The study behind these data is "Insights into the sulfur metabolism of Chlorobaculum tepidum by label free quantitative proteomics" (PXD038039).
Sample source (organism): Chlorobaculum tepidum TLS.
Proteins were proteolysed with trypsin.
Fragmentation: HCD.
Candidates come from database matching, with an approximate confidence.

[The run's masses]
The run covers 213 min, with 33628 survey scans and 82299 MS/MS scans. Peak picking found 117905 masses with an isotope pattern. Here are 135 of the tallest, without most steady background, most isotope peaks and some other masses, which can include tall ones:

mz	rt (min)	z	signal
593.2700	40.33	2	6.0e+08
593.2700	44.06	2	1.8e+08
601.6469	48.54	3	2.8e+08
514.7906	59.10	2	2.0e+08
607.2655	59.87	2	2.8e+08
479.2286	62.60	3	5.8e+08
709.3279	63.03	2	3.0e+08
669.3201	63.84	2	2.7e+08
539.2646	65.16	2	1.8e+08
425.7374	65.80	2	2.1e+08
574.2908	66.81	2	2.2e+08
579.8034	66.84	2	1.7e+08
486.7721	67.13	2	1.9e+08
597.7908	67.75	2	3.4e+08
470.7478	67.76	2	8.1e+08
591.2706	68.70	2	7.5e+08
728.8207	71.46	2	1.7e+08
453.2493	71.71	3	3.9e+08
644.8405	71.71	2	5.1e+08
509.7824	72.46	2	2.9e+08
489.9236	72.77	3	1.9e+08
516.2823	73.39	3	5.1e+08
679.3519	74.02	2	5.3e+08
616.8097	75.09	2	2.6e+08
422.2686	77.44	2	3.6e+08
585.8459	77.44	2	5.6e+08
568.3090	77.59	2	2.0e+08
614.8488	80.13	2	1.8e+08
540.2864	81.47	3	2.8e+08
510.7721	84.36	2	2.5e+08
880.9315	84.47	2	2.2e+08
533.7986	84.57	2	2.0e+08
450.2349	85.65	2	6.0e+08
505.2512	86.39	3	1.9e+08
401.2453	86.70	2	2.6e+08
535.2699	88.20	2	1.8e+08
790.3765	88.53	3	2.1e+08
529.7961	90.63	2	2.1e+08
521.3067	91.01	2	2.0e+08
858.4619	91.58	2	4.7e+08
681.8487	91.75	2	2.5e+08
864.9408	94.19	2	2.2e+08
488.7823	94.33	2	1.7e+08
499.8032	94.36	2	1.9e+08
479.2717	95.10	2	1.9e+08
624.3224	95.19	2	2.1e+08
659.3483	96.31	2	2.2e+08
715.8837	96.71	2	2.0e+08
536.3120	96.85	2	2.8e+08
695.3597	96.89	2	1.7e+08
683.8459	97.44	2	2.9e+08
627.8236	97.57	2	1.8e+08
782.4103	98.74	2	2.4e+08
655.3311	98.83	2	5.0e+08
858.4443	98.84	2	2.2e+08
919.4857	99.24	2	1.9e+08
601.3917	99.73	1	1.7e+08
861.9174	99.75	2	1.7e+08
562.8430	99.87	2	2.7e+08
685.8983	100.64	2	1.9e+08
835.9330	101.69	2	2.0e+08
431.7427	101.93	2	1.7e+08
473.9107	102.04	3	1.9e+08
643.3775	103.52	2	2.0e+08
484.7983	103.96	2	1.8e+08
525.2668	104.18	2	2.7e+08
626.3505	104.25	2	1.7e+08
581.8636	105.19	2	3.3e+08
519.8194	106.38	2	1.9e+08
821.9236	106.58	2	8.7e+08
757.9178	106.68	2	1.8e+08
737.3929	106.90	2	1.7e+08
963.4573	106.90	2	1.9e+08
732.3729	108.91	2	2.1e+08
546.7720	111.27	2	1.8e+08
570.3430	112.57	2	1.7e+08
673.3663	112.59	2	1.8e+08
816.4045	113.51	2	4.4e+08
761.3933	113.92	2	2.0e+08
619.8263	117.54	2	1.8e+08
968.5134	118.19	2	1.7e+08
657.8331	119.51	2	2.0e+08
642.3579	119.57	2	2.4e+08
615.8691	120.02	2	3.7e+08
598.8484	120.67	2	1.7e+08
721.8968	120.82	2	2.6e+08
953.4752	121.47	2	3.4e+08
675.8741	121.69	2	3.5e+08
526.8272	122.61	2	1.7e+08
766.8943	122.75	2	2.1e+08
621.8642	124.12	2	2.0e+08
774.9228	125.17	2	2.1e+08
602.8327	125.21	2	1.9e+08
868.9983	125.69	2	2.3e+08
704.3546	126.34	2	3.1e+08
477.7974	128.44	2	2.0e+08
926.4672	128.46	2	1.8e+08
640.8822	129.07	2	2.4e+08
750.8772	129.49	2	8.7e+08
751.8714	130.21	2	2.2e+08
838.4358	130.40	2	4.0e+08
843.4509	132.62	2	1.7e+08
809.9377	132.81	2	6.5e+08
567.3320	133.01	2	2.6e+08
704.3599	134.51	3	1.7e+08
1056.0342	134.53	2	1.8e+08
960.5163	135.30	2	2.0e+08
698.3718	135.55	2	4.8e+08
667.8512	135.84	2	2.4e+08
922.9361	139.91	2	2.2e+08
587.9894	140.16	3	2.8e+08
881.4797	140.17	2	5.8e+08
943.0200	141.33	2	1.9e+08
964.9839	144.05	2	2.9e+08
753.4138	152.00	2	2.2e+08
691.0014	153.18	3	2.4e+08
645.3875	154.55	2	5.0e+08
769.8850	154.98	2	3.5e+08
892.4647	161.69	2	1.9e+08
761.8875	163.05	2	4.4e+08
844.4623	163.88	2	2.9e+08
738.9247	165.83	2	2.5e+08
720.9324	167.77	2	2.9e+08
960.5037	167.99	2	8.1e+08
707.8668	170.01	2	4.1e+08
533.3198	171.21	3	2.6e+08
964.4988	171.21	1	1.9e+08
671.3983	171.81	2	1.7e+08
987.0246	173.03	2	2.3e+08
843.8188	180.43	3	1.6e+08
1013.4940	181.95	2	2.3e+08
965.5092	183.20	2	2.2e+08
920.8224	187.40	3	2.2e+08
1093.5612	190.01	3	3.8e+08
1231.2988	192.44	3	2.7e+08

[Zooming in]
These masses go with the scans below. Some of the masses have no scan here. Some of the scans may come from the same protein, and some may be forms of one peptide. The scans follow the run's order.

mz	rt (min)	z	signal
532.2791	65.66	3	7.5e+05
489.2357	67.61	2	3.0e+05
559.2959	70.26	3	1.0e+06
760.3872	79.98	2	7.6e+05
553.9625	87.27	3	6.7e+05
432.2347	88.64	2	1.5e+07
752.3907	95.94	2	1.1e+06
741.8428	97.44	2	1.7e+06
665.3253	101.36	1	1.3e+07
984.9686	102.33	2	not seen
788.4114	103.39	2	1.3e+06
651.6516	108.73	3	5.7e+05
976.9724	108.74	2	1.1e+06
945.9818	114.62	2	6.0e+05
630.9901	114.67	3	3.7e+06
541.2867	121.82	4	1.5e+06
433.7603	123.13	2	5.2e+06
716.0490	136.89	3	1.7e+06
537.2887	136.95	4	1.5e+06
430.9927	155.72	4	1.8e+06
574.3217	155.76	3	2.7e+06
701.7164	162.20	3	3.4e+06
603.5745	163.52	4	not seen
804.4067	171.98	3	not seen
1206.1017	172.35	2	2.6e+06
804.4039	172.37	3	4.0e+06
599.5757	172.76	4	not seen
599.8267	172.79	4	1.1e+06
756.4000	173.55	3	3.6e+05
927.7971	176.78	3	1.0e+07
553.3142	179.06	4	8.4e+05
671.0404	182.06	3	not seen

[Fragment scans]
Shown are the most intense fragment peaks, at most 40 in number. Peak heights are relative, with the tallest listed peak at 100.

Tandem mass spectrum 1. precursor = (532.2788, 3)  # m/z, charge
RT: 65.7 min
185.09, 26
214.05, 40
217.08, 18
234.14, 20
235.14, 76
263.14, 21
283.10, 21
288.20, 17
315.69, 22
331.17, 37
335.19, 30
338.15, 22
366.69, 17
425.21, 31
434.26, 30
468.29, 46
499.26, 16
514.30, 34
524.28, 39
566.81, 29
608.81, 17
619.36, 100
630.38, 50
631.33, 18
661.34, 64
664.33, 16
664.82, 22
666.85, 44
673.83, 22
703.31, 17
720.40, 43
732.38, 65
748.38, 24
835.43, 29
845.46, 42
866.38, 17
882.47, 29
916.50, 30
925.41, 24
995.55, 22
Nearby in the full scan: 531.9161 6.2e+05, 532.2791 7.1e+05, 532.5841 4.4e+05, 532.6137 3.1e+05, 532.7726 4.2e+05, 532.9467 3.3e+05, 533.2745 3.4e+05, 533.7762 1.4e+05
Interpreted peaks: y2 234.14 | a2 235.14 | b2 263.14 | y6++ 315.69 | y3 335.19 | int(AEH) 338.15 | y4 434.26 | y13+++ 499.26 | y10++ 566.81 | y6 630.38 | y11++ 631.33 | y12++ 666.85 | y13++ 748.38 | y8 882.47 | y9 995.55
Call: VYAEHIDHPVVTSK
ID confidence: 0.99
Protein: CDP-diacylglycerol--glycerol-3-phosphate 3-phosphatidyltransferase (pgsA, Q8KFJ1)

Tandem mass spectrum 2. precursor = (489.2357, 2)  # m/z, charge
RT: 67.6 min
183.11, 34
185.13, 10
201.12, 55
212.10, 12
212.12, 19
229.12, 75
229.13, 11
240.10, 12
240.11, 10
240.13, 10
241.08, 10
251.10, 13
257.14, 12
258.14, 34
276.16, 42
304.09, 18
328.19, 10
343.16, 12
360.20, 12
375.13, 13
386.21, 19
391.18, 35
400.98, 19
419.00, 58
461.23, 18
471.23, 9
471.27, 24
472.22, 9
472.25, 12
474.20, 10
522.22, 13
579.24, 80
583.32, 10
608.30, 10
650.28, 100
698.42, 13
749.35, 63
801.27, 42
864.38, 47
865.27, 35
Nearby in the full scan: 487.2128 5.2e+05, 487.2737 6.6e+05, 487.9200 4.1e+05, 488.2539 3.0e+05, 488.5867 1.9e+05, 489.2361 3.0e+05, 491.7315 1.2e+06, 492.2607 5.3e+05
Interpreted peaks: a2 201.12 | b2 229.12 | y2-H2O 258.14 | y2 276.16 | int(GMD) 304.09 | b3 328.19 | int(DVAG) 343.16 | int(AGMD) 375.13 | y3 391.18 | y4 522.22 | y5 579.24 | y6 650.28 | y7 749.35 | y8 864.38
Call: LDVAGMDEK
ID confidence: 0.99
Protein: Tryptophan synthase alpha chain (trpA, Q8KEZ7)

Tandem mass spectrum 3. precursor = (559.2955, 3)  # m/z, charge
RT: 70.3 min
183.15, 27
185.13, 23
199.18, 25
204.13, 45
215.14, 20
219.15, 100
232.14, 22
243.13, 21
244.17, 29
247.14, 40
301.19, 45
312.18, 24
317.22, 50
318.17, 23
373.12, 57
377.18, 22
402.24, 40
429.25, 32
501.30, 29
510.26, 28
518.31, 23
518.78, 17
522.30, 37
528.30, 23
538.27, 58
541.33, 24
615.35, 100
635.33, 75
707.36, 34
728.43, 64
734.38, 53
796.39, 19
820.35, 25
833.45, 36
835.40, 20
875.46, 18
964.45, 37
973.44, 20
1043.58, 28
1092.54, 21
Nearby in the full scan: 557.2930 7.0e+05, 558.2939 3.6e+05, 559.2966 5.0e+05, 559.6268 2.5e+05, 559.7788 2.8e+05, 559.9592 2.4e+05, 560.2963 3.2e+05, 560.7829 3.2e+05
Interpreted peaks: y4 518.31 | y9++ 522.30 | y6 734.38 | y7 833.45 | y9 1043.58
Call: VGM(ox)VTEPLVTDSQKR
ID confidence: 0.90
Protein: ExbD/TolR family protein (CT0634, Q8KEQ2)

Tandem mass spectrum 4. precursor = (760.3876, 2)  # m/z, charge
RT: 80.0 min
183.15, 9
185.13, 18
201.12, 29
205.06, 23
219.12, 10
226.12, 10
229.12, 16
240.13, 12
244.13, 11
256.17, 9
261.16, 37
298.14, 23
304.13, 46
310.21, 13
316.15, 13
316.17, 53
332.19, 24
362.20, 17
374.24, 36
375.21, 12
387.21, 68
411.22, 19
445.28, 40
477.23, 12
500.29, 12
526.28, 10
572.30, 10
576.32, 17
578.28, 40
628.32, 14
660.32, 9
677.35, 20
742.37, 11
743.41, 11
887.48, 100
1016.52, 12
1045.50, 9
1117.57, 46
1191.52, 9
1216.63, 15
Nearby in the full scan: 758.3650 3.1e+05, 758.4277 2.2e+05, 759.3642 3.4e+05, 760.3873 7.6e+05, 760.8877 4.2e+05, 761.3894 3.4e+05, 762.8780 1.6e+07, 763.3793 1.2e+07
Compared with scan 3, this peptide measures about 156.10 Da lighter. Shifted by that mass: scan 3's y4 to 362.20 (y3 here), y6 to 578.28 (y5 here), y7 to 677.35 (y6 here), y9 to 887.48 (y8 here).
Interpreted peaks: int(VT) 201.12 | int(GM(ox)) 205.06 | b3-CH4SO 240.13 | int(VTD-H2O) 298.14 | b3 304.13 | int(PLV) 310.21 | int(VTD) 316.15 | y3 362.20 | y7-NH3++ 387.21 | y4 477.23 | int(PLVTD) 526.28 | y5 578.28 | y6-NH3 660.32 | y6 677.35 | y8 887.48 | y9 1016.52 | y10 1117.57 | y11 1216.63
Call: VGM(ox)VTEPLVTDSQK
ID confidence: 0.99
Protein: ExbD/TolR family protein (CT0634, Q8KEQ2)

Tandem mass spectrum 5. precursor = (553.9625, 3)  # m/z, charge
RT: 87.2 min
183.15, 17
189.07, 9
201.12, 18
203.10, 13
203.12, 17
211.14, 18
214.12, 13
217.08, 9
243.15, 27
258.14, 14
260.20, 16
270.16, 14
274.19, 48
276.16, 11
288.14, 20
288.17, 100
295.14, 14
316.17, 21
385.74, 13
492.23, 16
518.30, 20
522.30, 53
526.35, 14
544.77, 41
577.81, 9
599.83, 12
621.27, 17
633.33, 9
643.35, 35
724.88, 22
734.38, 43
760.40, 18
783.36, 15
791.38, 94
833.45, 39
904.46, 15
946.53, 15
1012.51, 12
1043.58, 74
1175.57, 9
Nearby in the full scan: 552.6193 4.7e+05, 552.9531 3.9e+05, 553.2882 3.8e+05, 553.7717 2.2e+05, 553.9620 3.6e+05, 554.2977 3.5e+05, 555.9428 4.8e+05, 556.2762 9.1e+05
Relative to scan 3, the neutral mass is about 16.00 Da lighter. The peaks in common include scan 3's y4, y6, y7, y9 and y9++.
Interpreted peaks: b3 288.14 | y4 518.30 | y9++ 522.30 | y10-H2O++ 577.81 | y5 633.33 | y6 734.38 | y7 833.45 | y8 946.53 | y9 1043.58
Call: VGMVTEPLVTDSQKR
ID confidence: 0.99
Protein: ExbD/TolR family protein (CT0634, Q8KEQ2)

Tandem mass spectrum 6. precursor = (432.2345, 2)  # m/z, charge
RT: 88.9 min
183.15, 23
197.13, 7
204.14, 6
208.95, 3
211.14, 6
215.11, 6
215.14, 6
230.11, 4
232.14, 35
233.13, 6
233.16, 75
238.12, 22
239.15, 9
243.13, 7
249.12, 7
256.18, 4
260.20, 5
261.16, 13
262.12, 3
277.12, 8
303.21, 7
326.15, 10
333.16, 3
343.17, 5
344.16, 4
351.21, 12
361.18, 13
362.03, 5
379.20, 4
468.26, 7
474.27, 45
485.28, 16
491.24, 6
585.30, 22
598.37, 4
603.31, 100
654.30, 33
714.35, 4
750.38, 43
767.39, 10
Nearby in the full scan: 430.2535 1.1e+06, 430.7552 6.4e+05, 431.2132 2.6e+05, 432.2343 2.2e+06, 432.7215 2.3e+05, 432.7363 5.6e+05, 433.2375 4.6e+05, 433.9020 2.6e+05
Interpreted peaks: y2-NH3 215.11 | int(EI-CO) 215.14 | y2 232.14 | a2 233.16 | int(EI) 243.13 | int(FE-CO) 249.12 | b2 261.16 | int(FE) 277.12 | y3-H2O 343.17 | y3-NH3 344.16 | y3 361.18 | y4 474.27 | y5-H2O 585.30 | y5 603.31 | y6 750.38
Call: LFEIEGR
ID confidence: 0.99
Protein: 3-dehydroquinate dehydratase (aroQ, Q8KD64)

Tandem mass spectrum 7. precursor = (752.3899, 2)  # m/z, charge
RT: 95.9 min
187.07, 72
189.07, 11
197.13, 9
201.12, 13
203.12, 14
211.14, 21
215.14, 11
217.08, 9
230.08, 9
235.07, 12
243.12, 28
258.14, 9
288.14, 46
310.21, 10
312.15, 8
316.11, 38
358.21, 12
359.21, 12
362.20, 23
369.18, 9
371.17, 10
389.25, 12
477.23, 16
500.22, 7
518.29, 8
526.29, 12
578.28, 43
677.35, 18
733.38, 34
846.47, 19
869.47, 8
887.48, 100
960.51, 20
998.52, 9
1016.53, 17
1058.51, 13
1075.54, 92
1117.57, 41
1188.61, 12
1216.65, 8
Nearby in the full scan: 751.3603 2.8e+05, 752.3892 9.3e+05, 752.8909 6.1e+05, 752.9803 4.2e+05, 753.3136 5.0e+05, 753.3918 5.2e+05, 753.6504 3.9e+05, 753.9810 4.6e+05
Compared with scan 4, the neutral mass is about 16.00 Da lighter. The peaks in common include scan 4's y3, y4, y5, y6, y8, y9, y10 and y11. Moved by the same mass: scan 4's b3 to 288.14.
Interpreted peaks: y2-NH3 258.14 | b3 288.14 | int(PLV) 310.21 | y3 362.20 | y4 477.23 | int(PLVTD) 526.29 | y5 578.28 | y6 677.35 | y8-H2O 869.47 | y8 887.48 | y9-H2O 998.52 | y9 1016.53 | y10 1117.57 | y11 1216.65
Call: VGMVTEPLVTDSQK
ID confidence: 0.99
Protein: ExbD/TolR family protein (CT0634, Q8KEQ2)

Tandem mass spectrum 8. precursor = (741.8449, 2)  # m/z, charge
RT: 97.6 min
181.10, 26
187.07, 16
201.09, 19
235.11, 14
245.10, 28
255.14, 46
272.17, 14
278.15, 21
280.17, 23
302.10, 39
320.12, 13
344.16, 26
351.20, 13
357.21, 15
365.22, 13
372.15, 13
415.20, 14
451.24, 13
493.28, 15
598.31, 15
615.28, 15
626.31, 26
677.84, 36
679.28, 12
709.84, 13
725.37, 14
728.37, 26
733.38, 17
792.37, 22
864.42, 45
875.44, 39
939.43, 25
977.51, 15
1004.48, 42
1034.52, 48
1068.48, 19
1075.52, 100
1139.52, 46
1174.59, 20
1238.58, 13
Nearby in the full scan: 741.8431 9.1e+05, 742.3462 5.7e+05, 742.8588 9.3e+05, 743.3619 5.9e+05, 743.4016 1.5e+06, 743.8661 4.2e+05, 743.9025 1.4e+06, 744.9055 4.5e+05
Interpreted peaks: b2 187.07 | b3 302.10 | y3 365.22 | y4 493.28 | y7 864.42 | y8 977.51 | y9 1034.52
Call: ADDFGINEQQAFK
ID confidence: 0.99
Protein: ABC transporter efflux protein (CT1350, Q8KCR3)

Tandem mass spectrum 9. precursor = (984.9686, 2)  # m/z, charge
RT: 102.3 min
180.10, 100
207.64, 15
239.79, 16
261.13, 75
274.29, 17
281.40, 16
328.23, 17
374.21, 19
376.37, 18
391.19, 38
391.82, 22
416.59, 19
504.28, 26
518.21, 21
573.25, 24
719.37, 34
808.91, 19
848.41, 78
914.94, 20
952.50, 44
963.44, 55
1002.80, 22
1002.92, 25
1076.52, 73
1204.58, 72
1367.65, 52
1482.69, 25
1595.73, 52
Interpreted peaks: b2 261.13 | b3 374.21 | y3 391.19 | y4 504.28 | y6 719.37 | y7 848.41 | y8 963.44 | y9 1076.52 | y10 1204.58 | y11 1367.65 | y13 1595.73
Call: IM(ox)INNYQLDESQISER
ID confidence: 0.99
Protein: ExbD/TolR family protein (CT0634, Q8KEQ2)

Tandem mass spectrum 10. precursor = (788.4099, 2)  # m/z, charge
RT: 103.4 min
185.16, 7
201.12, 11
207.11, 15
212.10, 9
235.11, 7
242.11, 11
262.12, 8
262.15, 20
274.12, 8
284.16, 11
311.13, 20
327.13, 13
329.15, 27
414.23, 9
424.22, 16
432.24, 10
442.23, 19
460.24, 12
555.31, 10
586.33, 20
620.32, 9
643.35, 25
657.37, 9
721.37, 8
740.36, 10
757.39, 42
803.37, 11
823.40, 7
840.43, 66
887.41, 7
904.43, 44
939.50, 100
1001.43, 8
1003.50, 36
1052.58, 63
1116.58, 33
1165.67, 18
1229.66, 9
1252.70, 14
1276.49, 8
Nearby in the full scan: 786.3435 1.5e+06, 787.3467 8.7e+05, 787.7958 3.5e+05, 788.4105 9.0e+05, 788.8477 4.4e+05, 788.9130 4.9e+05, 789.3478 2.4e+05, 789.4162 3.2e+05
Interpreted peaks: int(SL) 201.12 | int(PN) 212.10 | b3-H2O 242.11 | y2 262.15 | b4-H2O 329.15 | a5 432.24 | b5-H2O 442.23 | b5 460.24 | b6-H2O 555.31 | y5 586.33 | y6 643.35 | y7-NH3 740.36 | y7 757.39 | y8-CH4SO 840.43 | y8-NH3 887.41 | y8 904.43 | y9-CH4SO 939.50 | y9 1003.50 | y10-CH4SO 1052.58 | y10 1116.58 | y11-CH4SO 1165.67 | y11 1229.66 | y12-CH4SO 1252.70
Call: SATSLLVM(ox)NGPNLSR
ID confidence: 0.99
Protein: 3-dehydroquinate dehydratase (aroQ, Q8KD64)

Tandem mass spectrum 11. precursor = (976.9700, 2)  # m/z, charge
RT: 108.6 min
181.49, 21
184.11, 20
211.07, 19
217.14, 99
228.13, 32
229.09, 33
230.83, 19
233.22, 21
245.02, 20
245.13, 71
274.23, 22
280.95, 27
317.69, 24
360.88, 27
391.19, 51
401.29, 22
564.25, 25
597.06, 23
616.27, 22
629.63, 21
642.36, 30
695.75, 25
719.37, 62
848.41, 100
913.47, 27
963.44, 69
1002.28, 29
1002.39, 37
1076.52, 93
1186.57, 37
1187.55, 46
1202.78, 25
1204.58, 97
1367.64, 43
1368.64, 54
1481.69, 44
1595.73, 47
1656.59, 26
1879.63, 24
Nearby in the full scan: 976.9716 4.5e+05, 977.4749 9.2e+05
Compared with scan 9, this peptide measures about 16.00 Da lighter. Recurring here: scan 9's y3, y6, y7, y8, y9, y10, y11 and y13. Moved by the same mass: scan 9's b2 to 245.13.
Interpreted peaks: a2 217.14 | int(IN) 228.13 | int(NN) 229.09 | b2 245.13 | y3 391.19 | y6 719.37 | y7 848.41 | y8 963.44 | y9 1076.52 | y10-H2O 1186.57 | y10-NH3 1187.55 | y10 1204.58 | y11 1367.64 | y11 13C 1368.64 | y12 1481.69 | y13 1595.73
Call: IMINNYQLDESQISER
ID confidence: 0.99
Protein: ExbD/TolR family protein (CT0634, Q8KEQ2)

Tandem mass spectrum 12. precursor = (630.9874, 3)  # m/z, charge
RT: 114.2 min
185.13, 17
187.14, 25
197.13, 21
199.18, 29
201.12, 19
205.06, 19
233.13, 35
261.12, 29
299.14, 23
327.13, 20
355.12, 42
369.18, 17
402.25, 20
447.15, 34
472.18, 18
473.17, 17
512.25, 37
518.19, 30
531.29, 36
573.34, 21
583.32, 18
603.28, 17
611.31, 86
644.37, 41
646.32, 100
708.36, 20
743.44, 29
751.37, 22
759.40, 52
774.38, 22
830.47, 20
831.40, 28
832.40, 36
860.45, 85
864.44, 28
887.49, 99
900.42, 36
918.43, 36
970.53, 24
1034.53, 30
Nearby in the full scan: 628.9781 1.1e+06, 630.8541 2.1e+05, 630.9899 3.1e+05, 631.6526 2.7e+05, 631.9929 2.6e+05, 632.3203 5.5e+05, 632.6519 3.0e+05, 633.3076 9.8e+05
Interpreted peaks: int(SL) 201.12 | y3 402.25 | b4 512.25 | y4 531.29 | a5 583.32 | b5 611.31 | y5 646.32 | y6 759.40 | b6 774.38 | b7 831.40 | y7 860.45 | b8-H2O 900.42 | b8 918.43
Call: REPEVYGSLTLDEINR
ID confidence: 0.99
Protein: 3-dehydroquinate dehydratase (aroQ, Q8KD64)

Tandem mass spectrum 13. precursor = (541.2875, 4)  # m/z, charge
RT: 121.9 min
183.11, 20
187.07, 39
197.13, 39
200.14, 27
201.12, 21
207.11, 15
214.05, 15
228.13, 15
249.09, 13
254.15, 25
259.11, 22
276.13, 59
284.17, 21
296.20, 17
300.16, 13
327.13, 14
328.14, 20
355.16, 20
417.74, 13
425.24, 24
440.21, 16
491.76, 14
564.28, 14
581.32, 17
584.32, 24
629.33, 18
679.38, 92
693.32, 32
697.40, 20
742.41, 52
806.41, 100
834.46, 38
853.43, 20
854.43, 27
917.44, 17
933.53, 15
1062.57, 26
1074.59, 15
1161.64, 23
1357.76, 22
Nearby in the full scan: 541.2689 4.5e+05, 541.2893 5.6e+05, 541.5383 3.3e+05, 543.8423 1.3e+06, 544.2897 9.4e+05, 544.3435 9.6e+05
Interpreted peaks: b2 187.07 | y2 284.17 | int(PVV) 296.20 | b3 300.16 | y7++ 417.74 | int(PVVE) 425.24 | b5-H2O 440.21 | y10++ 581.32 | y5 584.32 | y12++ 679.38 | y6 697.40 | y7 834.46 | y8 933.53 | y9 1062.57 | y10 1161.64 | y12 1357.76
Call: DAISAVTM(ox)PVVEVHLSNVHK
ID confidence: 0.99
Protein: 3-dehydroquinate dehydratase (aroQ, Q8KD64)

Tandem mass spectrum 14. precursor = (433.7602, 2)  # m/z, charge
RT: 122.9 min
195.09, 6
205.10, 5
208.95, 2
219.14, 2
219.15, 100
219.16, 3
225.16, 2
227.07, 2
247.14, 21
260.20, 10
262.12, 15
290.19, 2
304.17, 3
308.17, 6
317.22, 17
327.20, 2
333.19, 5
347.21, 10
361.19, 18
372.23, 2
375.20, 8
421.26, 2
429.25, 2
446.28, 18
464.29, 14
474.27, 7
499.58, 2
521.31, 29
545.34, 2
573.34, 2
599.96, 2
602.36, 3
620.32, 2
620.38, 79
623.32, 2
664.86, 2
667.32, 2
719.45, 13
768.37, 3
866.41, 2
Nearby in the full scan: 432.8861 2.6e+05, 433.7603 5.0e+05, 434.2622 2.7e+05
Interpreted peaks: int(GF) 205.10 | a2 219.15 | b2 247.14 | y2 260.20 | int(GFG) 262.12 | int(VGF) 304.17 | y3 317.22 | int(VGFG) 361.19 | int(GFGI) 375.20 | y4-H2O 446.28 | y4 464.29 | y5 521.31 | y6 620.38 | y7 719.45
Call: FVVGFGIK
ID confidence: 0.99
Protein: Tryptophan synthase alpha chain (trpA, Q8KEZ7)

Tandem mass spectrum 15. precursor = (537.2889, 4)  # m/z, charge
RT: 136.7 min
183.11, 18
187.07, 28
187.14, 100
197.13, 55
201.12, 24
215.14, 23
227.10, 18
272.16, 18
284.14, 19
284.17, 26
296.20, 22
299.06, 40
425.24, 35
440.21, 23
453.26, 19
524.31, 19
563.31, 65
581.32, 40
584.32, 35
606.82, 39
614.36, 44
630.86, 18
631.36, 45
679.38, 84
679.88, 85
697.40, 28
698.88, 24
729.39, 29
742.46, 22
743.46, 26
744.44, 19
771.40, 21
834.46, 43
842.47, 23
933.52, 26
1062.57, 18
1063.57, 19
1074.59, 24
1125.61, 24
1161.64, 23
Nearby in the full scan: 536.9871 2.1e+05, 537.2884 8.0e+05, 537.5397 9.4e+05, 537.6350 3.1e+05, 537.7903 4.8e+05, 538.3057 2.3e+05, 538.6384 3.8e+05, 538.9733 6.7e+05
Against scan 13, this peptide measures about 15.99 Da lighter. The peaks in common include that scan's y5, y6, y7, y8, y9, y10, y10++ and y12++.
Interpreted peaks: b2 187.07 | a3 272.16 | y2 284.17 | int(PVV) 296.20 | int(PVVE) 425.24 | b5-H2O 440.21 | y12+++ 453.26 | int(PVVEV) 524.31 | y10++ 581.32 | y5 584.32 | y11++ 630.86 | y12++ 679.38 | y12++ 13C 679.88 | y6 697.40 | y7 834.46 | y8 933.52 | y9 1062.57 | y9 13C 1063.57 | y10 1161.64
Call: DAISAVTMPVVEVHLSNVHK
ID confidence: 0.99
Protein: 3-dehydroquinate dehydratase (aroQ, Q8KD64)

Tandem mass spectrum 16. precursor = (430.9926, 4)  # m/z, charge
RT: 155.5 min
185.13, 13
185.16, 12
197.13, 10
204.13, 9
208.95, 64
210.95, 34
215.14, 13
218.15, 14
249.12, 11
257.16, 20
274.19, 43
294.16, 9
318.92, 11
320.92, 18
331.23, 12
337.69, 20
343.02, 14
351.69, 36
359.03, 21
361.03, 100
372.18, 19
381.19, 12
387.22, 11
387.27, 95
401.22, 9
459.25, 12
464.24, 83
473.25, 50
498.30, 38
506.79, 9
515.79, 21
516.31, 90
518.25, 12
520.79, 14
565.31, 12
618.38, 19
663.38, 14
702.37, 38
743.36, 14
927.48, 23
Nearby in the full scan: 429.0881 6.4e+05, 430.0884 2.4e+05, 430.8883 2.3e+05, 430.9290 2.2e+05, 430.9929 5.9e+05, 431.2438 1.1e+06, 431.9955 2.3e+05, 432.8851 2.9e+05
Interpreted peaks: b2 185.13 | y2-NH3 257.16 | y2 274.19 | int(HGV) 294.16 | b7++ 351.69 | int(SHGV) 381.19 | y3 387.27 | b8++ 401.22 | b10-H2O++ 464.24 | b10++ 473.25 | y4-H2O 498.30 | y4 516.31 | b11-H2O++ 520.79 | b6 565.31 | y5 663.38 | b7 702.37 | b10-H2O 927.48
Call: AISHGVHVGSIFELVR
ID confidence: 0.99
Protein: Tryptophan synthase alpha chain (trpA, Q8KEZ7)

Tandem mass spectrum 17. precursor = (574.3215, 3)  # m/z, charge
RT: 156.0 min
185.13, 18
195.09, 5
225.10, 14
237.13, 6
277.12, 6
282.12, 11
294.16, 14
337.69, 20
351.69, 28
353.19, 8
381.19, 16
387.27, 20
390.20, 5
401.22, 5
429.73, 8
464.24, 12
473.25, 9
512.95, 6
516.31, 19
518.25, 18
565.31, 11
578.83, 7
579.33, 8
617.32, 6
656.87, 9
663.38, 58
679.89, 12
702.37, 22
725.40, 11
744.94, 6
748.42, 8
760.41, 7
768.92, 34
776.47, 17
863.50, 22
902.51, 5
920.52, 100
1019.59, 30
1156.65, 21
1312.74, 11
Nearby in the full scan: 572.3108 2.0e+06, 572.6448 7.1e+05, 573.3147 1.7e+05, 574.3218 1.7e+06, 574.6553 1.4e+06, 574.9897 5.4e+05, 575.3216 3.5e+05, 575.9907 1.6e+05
The same neutral mass as scan 16, in a different charge state. Shared peaks include that scan's b6, b7, b7++, b8++, b10++, y3, y4 and y5.
Interpreted peaks: b2 185.13 | int(HG) 195.09 | int(SH) 225.10 | int(VH) 237.13 | int(FE) 277.12 | int(SHG) 282.12 | int(HGV) 294.16 | b7++ 351.69 | int(SHGV) 381.19 | y3 387.27 | int(IFE) 390.20 | b8++ 401.22 | b9++ 429.73 | b10-H2O++ 464.24 | b10++ 473.25 | y14+++ 512.95 | y4 516.31 | b6 565.31 | y10++ 578.83 | y10++ 13C 579.33 | y12++ 656.87 | y5 663.38 | b7 702.37 | y13++ 725.40 | y14++ 768.92 | y6 776.47 | y7 863.50 | y8-H2O 902.51 | y8 920.52 | y9 1019.59 | y10 1156.65 | y12 1312.74
Call: AISHGVHVGSIFELVR
ID confidence: 0.99
Protein: Tryptophan synthase alpha chain (trpA, Q8KEZ7)

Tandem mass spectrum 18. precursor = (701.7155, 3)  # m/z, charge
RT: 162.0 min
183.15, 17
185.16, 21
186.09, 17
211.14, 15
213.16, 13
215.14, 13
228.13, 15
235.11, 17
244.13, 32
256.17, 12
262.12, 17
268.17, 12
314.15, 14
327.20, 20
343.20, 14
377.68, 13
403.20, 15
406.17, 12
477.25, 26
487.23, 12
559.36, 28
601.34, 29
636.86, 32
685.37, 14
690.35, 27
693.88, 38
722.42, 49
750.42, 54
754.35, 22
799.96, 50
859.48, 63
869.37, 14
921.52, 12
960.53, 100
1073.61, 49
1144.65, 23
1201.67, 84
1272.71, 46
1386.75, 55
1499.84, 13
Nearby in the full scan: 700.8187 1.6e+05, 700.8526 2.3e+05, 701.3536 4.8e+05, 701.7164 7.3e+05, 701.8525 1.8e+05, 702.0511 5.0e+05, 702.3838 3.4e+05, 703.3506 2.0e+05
Interpreted peaks: int(VL-CO) 185.16 | int(NA) 186.09 | int(VL) 213.16 | int(LT) 215.14 | int(LN) 228.13 | int(FS) 235.11 | int(SGV) 244.13 | int(GVV) 256.17 | b3 262.12 | int(NAGA) 314.15 | int(VLN) 327.20 | int(SGVV) 343.20 | b5 406.17 | b6-H2O 487.23 | y5 559.36 | y11++ 601.34 | y12++ 636.86 | y13-NH3++ 685.37 | y13++ 693.88 | y6 722.42 | y14++ 750.42 | y15++ 799.96 | y7 859.48 | y18++ 921.52 | y8 960.53 | y9 1073.61 | y10 1144.65 | y11 1201.67 | y12 1272.71 | y13 1386.75 | y14 1499.84
Call: GGFSGVVLNAGALTHYSIALR
ID confidence: 0.99
Protein: 3-dehydroquinate dehydratase (aroQ, Q8KD64)

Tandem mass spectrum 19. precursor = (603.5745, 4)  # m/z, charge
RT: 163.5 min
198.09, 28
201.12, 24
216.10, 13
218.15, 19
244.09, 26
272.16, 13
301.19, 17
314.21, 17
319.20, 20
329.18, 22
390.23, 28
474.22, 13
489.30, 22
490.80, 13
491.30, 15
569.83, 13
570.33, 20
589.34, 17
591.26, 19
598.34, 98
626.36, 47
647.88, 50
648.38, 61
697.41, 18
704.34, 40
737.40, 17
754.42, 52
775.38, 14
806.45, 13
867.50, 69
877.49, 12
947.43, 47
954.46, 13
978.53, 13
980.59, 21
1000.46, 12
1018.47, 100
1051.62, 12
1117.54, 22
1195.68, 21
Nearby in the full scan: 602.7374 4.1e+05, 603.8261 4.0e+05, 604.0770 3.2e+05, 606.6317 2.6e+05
Interpreted peaks: int(GSA-H2O) 198.09 | y2-NH3 201.12 | int(GSA) 216.10 | y2 218.15 | int(ADG) 244.09 | int(SAL) 272.16 | y3-H2O 301.19 | y3 319.20 | int(GSAL) 329.18 | y4 390.23 | b8++ 474.22 | y5 489.30 | y9++ 490.80 | y9++ 13C 491.30 | y11++ 569.83 | y12-H2O++ 589.34 | b4 591.26 | y12++ 598.34 | y6 626.36 | y13++ 647.88 | y13++ 13C 648.38 | y14++ 697.41 | b5 704.34 | y7-NH3 737.40 | y7 754.42 | b6 775.38 | y8 867.50 | b8 947.43 | b9-CH4SO 954.46 | y9 980.59 | b9-H2O 1000.46 | b9 1018.47 | y10 1051.62 | b10 1117.54 | y12 1195.68
Call: KM(ox)WELADGAVVGSALLQHVATAK
ID confidence: 0.99
Protein: Tryptophan synthase alpha chain (trpA, Q8KEZ7)

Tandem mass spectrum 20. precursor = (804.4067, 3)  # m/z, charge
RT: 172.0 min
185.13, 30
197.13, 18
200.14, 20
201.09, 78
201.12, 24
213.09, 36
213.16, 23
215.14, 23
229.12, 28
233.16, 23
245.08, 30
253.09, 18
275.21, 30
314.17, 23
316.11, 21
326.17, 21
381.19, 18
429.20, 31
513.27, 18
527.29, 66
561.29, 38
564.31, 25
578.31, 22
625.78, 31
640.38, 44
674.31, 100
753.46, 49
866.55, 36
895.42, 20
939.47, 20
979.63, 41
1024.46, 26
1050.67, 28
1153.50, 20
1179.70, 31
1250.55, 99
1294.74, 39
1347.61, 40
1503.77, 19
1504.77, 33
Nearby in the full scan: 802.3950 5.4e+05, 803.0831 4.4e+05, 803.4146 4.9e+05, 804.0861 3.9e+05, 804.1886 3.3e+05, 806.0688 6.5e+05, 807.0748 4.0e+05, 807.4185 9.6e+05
Interpreted peaks: a3 200.14 | int(IPD) 326.17 | b6 513.27 | y4 564.31 | y10++ 625.78 | y11++ 674.31 | y7 895.42 | y8 1024.46 | y9 1153.50 | y10 1250.55 | y11 1347.61
Call: AGVDGLLIPDLPPEESEDFLER
ID confidence: 0.90
Protein: Tryptophan synthase alpha chain (trpA, Q8KEZ7)

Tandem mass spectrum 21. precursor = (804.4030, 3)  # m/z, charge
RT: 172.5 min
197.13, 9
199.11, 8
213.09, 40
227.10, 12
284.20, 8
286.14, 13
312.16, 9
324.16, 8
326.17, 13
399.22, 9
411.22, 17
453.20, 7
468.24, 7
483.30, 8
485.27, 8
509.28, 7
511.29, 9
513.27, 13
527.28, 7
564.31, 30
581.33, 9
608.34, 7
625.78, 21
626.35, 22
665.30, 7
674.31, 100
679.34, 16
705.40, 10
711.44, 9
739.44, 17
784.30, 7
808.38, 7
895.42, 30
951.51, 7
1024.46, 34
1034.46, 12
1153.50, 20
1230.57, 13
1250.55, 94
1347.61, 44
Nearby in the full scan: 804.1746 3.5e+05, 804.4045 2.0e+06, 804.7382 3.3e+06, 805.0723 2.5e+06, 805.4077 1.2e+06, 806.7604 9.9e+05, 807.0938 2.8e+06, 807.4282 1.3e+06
Same precursor as scan 20. Recurring here: that scan's y4, y7, y8, y9, y10, y10++, y11 and y11++.
Interpreted peaks: int(PE-CO) 199.11 | int(PD) 213.09 | int(PE) 227.10 | int(GLL) 284.20 | int(DGL) 286.14 | int(PPE) 324.16 | int(IPD) 326.17 | int(DGLL) 399.22 | int(PPEE) 453.20 | a6 485.27 | b6 513.27 | y4 564.31 | b7-H2O 608.34 | y10++ 625.78 | b7 626.35 | y11-H2O++ 665.30 | y11++ 674.31 | y5 679.34 | a8 711.44 | b8 739.44 | y6 808.38 | y7 895.42 | b10 951.51 | y8 1024.46 | y9 1153.50 | y10 1250.55 | y11 1347.61
Call: AGVDGLLIPDLPPEESEDFLER
ID confidence: 0.99
Protein: Tryptophan synthase alpha chain (trpA, Q8KEZ7)

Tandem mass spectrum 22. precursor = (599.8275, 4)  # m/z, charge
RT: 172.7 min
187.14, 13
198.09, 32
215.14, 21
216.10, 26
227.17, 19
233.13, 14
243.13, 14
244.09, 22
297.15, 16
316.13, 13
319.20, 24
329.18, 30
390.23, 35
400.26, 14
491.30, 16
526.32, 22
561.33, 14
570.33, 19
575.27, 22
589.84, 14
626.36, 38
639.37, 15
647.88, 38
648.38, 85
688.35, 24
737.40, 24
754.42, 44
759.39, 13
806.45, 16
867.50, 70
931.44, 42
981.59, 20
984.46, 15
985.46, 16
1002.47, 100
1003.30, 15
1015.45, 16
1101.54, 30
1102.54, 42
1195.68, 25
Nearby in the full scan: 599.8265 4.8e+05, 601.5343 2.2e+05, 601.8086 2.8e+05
Interpreted peaks: int(GSA-H2O) 198.09 | int(EL-CO) 215.14 | int(GSA) 216.10 | int(LL) 227.17 | int(EL) 243.13 | int(ADG) 244.09 | int(WE) 316.13 | y3 319.20 | int(GSAL) 329.18 | y4 390.23 | y10++ 526.32 | b4 575.27 | y6 626.36 | y13++ 647.88 | y13++ 13C 648.38 | b5 688.35 | y7-NH3 737.40 | y7 754.42 | b6 759.39 | y8 867.50 | b8 931.44 | b9-H2O 984.46 | b9-H2O 13C 985.46 | b9 1002.47 | b10 1101.54 | b10 13C 1102.54 | y12 1195.68
Call: KMWELADGAVVGSALLQHVATAK picked at isotope +1
ID confidence: 0.99
Protein: Tryptophan synthase alpha chain (trpA, Q8KEZ7)

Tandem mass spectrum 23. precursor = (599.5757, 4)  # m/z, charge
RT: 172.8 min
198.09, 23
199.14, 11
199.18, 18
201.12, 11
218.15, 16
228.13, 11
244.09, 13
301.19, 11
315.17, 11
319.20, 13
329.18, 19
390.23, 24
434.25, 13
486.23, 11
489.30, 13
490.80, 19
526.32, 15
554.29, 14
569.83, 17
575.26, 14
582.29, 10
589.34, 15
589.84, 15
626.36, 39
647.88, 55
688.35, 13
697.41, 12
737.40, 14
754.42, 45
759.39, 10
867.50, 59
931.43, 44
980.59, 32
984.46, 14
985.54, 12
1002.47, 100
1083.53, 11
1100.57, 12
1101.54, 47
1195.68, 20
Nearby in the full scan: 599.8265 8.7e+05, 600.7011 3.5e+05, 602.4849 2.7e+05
Against scan 19, this peptide measures about 16.00 Da lighter. Shared peaks include that scan's y7, y8, y9, y9++, y11++, y12, y13++ and y14++. Shifted by that mass: scan 19's b4 to 575.26, b5 to 688.35, b6 to 759.39, b8 to 931.43, b9 to 1002.47.
Interpreted peaks: int(VV) 199.14 | y2-NH3 201.12 | y2 218.15 | int(GAV) 228.13 | int(ADG) 244.09 | y3-H2O 301.19 | int(VGSA) 315.17 | y3 319.20 | int(GSAL) 329.18 | y4 390.23 | y8++ 434.25 | y5 489.30 | y9++ 490.80 | y10++ 526.32 | y11++ 569.83 | b4 575.26 | y12-H2O++ 589.34 | y12-H2O++ 13C 589.84 | y6 626.36 | y13++ 647.88 | b5 688.35 | y14++ 697.41 | y7-NH3 737.40 | y7 754.42 | b6 759.39 | y8 867.50 | b8 931.43 | y9 980.59 | b9-H2O 984.46 | b9 1002.47 | b10-H2O 1083.53 | b10 1101.54 | y12 1195.68
Call: KMWELADGAVVGSALLQHVATAK
ID confidence: 0.99
Protein: Tryptophan synthase alpha chain (trpA, Q8KEZ7)

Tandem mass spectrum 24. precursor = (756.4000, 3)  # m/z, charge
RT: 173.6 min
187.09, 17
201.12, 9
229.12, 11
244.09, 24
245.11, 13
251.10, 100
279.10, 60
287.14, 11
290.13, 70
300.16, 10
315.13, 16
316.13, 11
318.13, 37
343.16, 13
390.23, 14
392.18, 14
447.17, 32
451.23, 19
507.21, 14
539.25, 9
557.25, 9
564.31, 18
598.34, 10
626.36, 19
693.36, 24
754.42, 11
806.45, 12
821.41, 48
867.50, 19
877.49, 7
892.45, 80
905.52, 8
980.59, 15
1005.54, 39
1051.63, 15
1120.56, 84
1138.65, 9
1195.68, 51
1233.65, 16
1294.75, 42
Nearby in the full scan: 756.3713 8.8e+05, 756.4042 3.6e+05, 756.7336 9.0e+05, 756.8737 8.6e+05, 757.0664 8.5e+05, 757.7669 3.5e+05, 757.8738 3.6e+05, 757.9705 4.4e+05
Relative to scan 23, the neutral mass is about 128.10 Da lighter. Recurring here: that scan's y4, y6, y7, y8, y9 and y12. Shifted by that mass: that scan's b4 to 447.17 (b3 here).
Interpreted peaks: y2-NH3 201.12 | int(ADG) 244.09 | a2 290.13 | int(LAD) 300.16 | int(ADGA) 315.13 | b2 318.13 | int(DGAV) 343.16 | y4 390.23 | b3 447.17 | y12++ 598.34 | y6 626.36 | y7 754.42 | y8 867.50 | y9 980.59 | y10 1051.63 | y11 1138.65 | y12 1195.68 | y13 1294.75
Call: MWELADGAVVGSALLQHVATAK
ID confidence: 0.99
Protein: Tryptophan synthase alpha chain (trpA, Q8KEZ7)
Probable co-eluting peptide: DYLDLAQEIFER (2+, m/z 756.37): b2 279.10 | b3 392.18 | y3 451.23 | b4 507.21 | y4 564.31 | y5 693.36 | y6 821.41 | y7 892.45 | y8 1005.54 | y9 1120.56 | y10 1233.65

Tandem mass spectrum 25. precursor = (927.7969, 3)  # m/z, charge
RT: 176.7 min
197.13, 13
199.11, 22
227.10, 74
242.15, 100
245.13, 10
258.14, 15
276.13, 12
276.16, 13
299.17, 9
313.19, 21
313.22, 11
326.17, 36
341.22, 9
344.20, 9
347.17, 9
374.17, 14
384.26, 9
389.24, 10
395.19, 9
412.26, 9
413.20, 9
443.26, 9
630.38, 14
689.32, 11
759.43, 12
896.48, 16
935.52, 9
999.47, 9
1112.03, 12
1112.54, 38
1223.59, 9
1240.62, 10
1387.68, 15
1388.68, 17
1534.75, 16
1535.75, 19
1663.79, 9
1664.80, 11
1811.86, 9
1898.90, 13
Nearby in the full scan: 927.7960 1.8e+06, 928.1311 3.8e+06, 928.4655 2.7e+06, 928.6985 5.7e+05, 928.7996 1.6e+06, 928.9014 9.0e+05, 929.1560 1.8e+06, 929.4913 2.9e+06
Interpreted peaks: int(PE-CO) 199.11 | int(PE) 227.10 | b3 242.15 | int(FP) 245.13 | y2-H2O 258.14 | int(FQ) 276.13 | y2 276.16 | a4 313.22 | int(PEV) 326.17 | b4 341.22 | int(FPE) 374.17 | a5 384.26 | y3 389.24 | b5 412.26 | int(PEVS) 413.20 | y6 630.38 | int(PEVSFE) 689.32 | y7 759.43 | y8 896.48 | y19++ 1112.03 | y11-NH3 1223.59 | y11 1240.62 | y12 1387.68 | y12 13C 1388.68 | y13 1534.75 | y13 13C 1535.75 | y14 1663.79 | y14 13C 1664.80
Call: GIAVAFPEVSFEFFQSEHEGALIEK
ID confidence: 0.99
Protein: 3-dehydroquinate dehydratase (aroQ, Q8KD64)

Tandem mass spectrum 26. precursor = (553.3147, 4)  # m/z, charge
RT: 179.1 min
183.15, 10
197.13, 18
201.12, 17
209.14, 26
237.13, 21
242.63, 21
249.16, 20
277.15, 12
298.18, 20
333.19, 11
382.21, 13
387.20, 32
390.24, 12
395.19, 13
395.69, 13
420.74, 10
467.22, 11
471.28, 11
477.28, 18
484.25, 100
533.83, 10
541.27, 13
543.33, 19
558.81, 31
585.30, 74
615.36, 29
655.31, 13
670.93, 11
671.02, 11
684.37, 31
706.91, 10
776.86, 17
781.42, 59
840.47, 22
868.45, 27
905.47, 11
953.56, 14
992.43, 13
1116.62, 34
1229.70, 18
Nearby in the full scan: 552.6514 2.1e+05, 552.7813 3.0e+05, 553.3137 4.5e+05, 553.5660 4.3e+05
Interpreted peaks: int(PV) 197.13 | int(LS) 201.12 | y4++ 242.63 | int(IY-CO) 249.16 | int(IY) 277.15 | int(ISP) 298.18 | y7-H2O++ 382.21 | y3 387.20 | int(IYL) 390.24 | b8++ 420.74 | y4-NH3 467.22 | b9++ 477.28 | y4 484.25 | b10++ 558.81 | y5 585.30 | b11++ 615.36 | y6 684.37 | y7 781.42 | b8 840.47 | y8 868.45 | b9 953.56 | b10 1116.62 | b11 1229.70
Call: AKHFGLSVIYLISPVTPPDR
ID confidence: 0.99
Protein: Tryptophan synthase alpha chain (trpA, Q8KEZ7)

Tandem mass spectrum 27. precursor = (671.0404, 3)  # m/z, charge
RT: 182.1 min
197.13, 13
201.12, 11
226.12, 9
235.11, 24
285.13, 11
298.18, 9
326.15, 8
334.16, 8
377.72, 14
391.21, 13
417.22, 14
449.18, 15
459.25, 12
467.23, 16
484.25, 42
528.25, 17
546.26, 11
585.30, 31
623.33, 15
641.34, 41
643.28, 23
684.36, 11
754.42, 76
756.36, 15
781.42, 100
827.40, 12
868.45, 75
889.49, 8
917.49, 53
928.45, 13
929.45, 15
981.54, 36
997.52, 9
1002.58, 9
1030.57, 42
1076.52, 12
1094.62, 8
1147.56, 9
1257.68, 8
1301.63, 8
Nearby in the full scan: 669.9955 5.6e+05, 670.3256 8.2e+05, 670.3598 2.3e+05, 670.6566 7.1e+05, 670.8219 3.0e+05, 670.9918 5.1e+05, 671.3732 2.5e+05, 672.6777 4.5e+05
Relative to scan 26, the neutral mass is about 199.13 Da lighter. Shared peaks include scan 26's y4, y5, y6, y7 and y8. Shifted by that mass, divided by the ion's charge: that scan's b8 to 641.34 (b6 here), b9 to 754.42 (b7 here), b9++ to 377.72 (b7++ here), b10 to 917.49 (b8 here), b10++ to 459.25 (b8++ here).
Interpreted peaks: int(PV) 197.13 | int(LS) 201.12 | b2 285.13 | int(ISP) 298.18 | b7++ 377.72 | y7++ 391.21 | b8++ 459.25 | y4-NH3 467.23 | y4 484.25 | y5 585.30 | b6-H2O 623.33 | b6 641.34 | y6 684.36 | b7 754.42 | y7 781.42 | y8 868.45 | a8 889.49 | b8 917.49 | y9 981.54 | a9 1002.58 | b9 1030.57 | y10 1094.62 | y11 1257.68
Call: HFGLSVIYLISPVTPPDR
ID confidence: 0.99
Protein: Tryptophan synthase alpha chain (trpA, Q8KEZ7)

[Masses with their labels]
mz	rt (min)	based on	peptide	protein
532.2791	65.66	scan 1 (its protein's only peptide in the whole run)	VYAEHIDHPVVTSK	pgsA (rests on one peptide)
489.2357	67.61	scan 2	LDVAGMDEK	trpA
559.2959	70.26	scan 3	VGM(ox)VTEPLVTDSQKR	ExbD/TolR family protein (Q8KEQ2)
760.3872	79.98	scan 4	VGM(ox)VTEPLVTDSQK	ExbD/TolR family protein (Q8KEQ2)
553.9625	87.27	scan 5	VGMVTEPLVTDSQKR	ExbD/TolR family protein (Q8KEQ2)
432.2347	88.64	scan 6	LFEIEGR	aroQ
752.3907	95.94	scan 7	VGMVTEPLVTDSQK	ExbD/TolR family protein (Q8KEQ2)
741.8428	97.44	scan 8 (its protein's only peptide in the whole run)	ADDFGINEQQAFK	ABC transporter efflux protein (Q8KCR3) (rests on one peptide)
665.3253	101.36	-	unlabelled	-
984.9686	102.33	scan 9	IM(ox)INNYQLDESQISER	ExbD/TolR family protein (Q8KEQ2)
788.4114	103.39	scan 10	SATSLLVM(ox)NGPNLSR	aroQ
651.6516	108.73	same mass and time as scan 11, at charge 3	IMINNYQLDESQISER	ExbD/TolR family protein (Q8KEQ2)
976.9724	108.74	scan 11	IMINNYQLDESQISER	ExbD/TolR family protein (Q8KEQ2)
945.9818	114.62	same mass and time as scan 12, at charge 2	REPEVYGSLTLDEINR	aroQ
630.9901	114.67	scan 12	REPEVYGSLTLDEINR	aroQ
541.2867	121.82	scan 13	DAISAVTM(ox)PVVEVHLSNVHK	aroQ
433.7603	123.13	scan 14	FVVGFGIK	trpA
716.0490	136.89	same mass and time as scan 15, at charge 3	DAISAVTMPVVEVHLSNVHK	aroQ
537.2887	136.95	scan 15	DAISAVTMPVVEVHLSNVHK	aroQ
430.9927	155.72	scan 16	AISHGVHVGSIFELVR	trpA
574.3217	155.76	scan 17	AISHGVHVGSIFELVR	trpA
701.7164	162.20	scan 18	GGFSGVVLNAGALTHYSIALR	aroQ
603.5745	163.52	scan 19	KM(ox)WELADGAVVGSALLQHVATAK	trpA
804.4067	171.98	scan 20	AGVDGLLIPDLPPEESEDFLER	trpA
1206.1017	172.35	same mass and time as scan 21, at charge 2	AGVDGLLIPDLPPEESEDFLER	trpA
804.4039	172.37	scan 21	AGVDGLLIPDLPPEESEDFLER	trpA
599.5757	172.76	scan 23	KMWELADGAVVGSALLQHVATAK	trpA
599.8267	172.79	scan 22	KMWELADGAVVGSALLQHVATAK picked at isotope +1	trpA
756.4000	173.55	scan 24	MWELADGAVVGSALLQHVATAK	trpA
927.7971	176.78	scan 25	GIAVAFPEVSFEFFQSEHEGALIEK	aroQ
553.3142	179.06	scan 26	AKHFGLSVIYLISPVTPPDR	trpA
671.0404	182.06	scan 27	HFGLSVIYLISPVTPPDR	trpA

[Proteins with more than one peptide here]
- Scans 2, 14, 16, 17, 19, 20, 21, 22, 23, 24, 26 and 27: 8 peptides of Tryptophan synthase alpha chain (trpA, Q8KEZ7). These scans cover residues 69-84, 123-164, 190-198, 214-221 and 228-250 of its 267 residues.
- Scans 3, 4, 5, 7, 9 and 11: 3 peptides of ExbD/TolR family protein (CT0634, Q8KEQ2). These scans cover residues 69-84 and 125-139 of its 139 residues.
- Scans 6, 10, 12, 13, 15, 18 and 25: 6 peptides of 3-dehydroquinate dehydratase (aroQ, Q8KD64). These scans cover residues 3-17 and 21-109 of its 148 residues.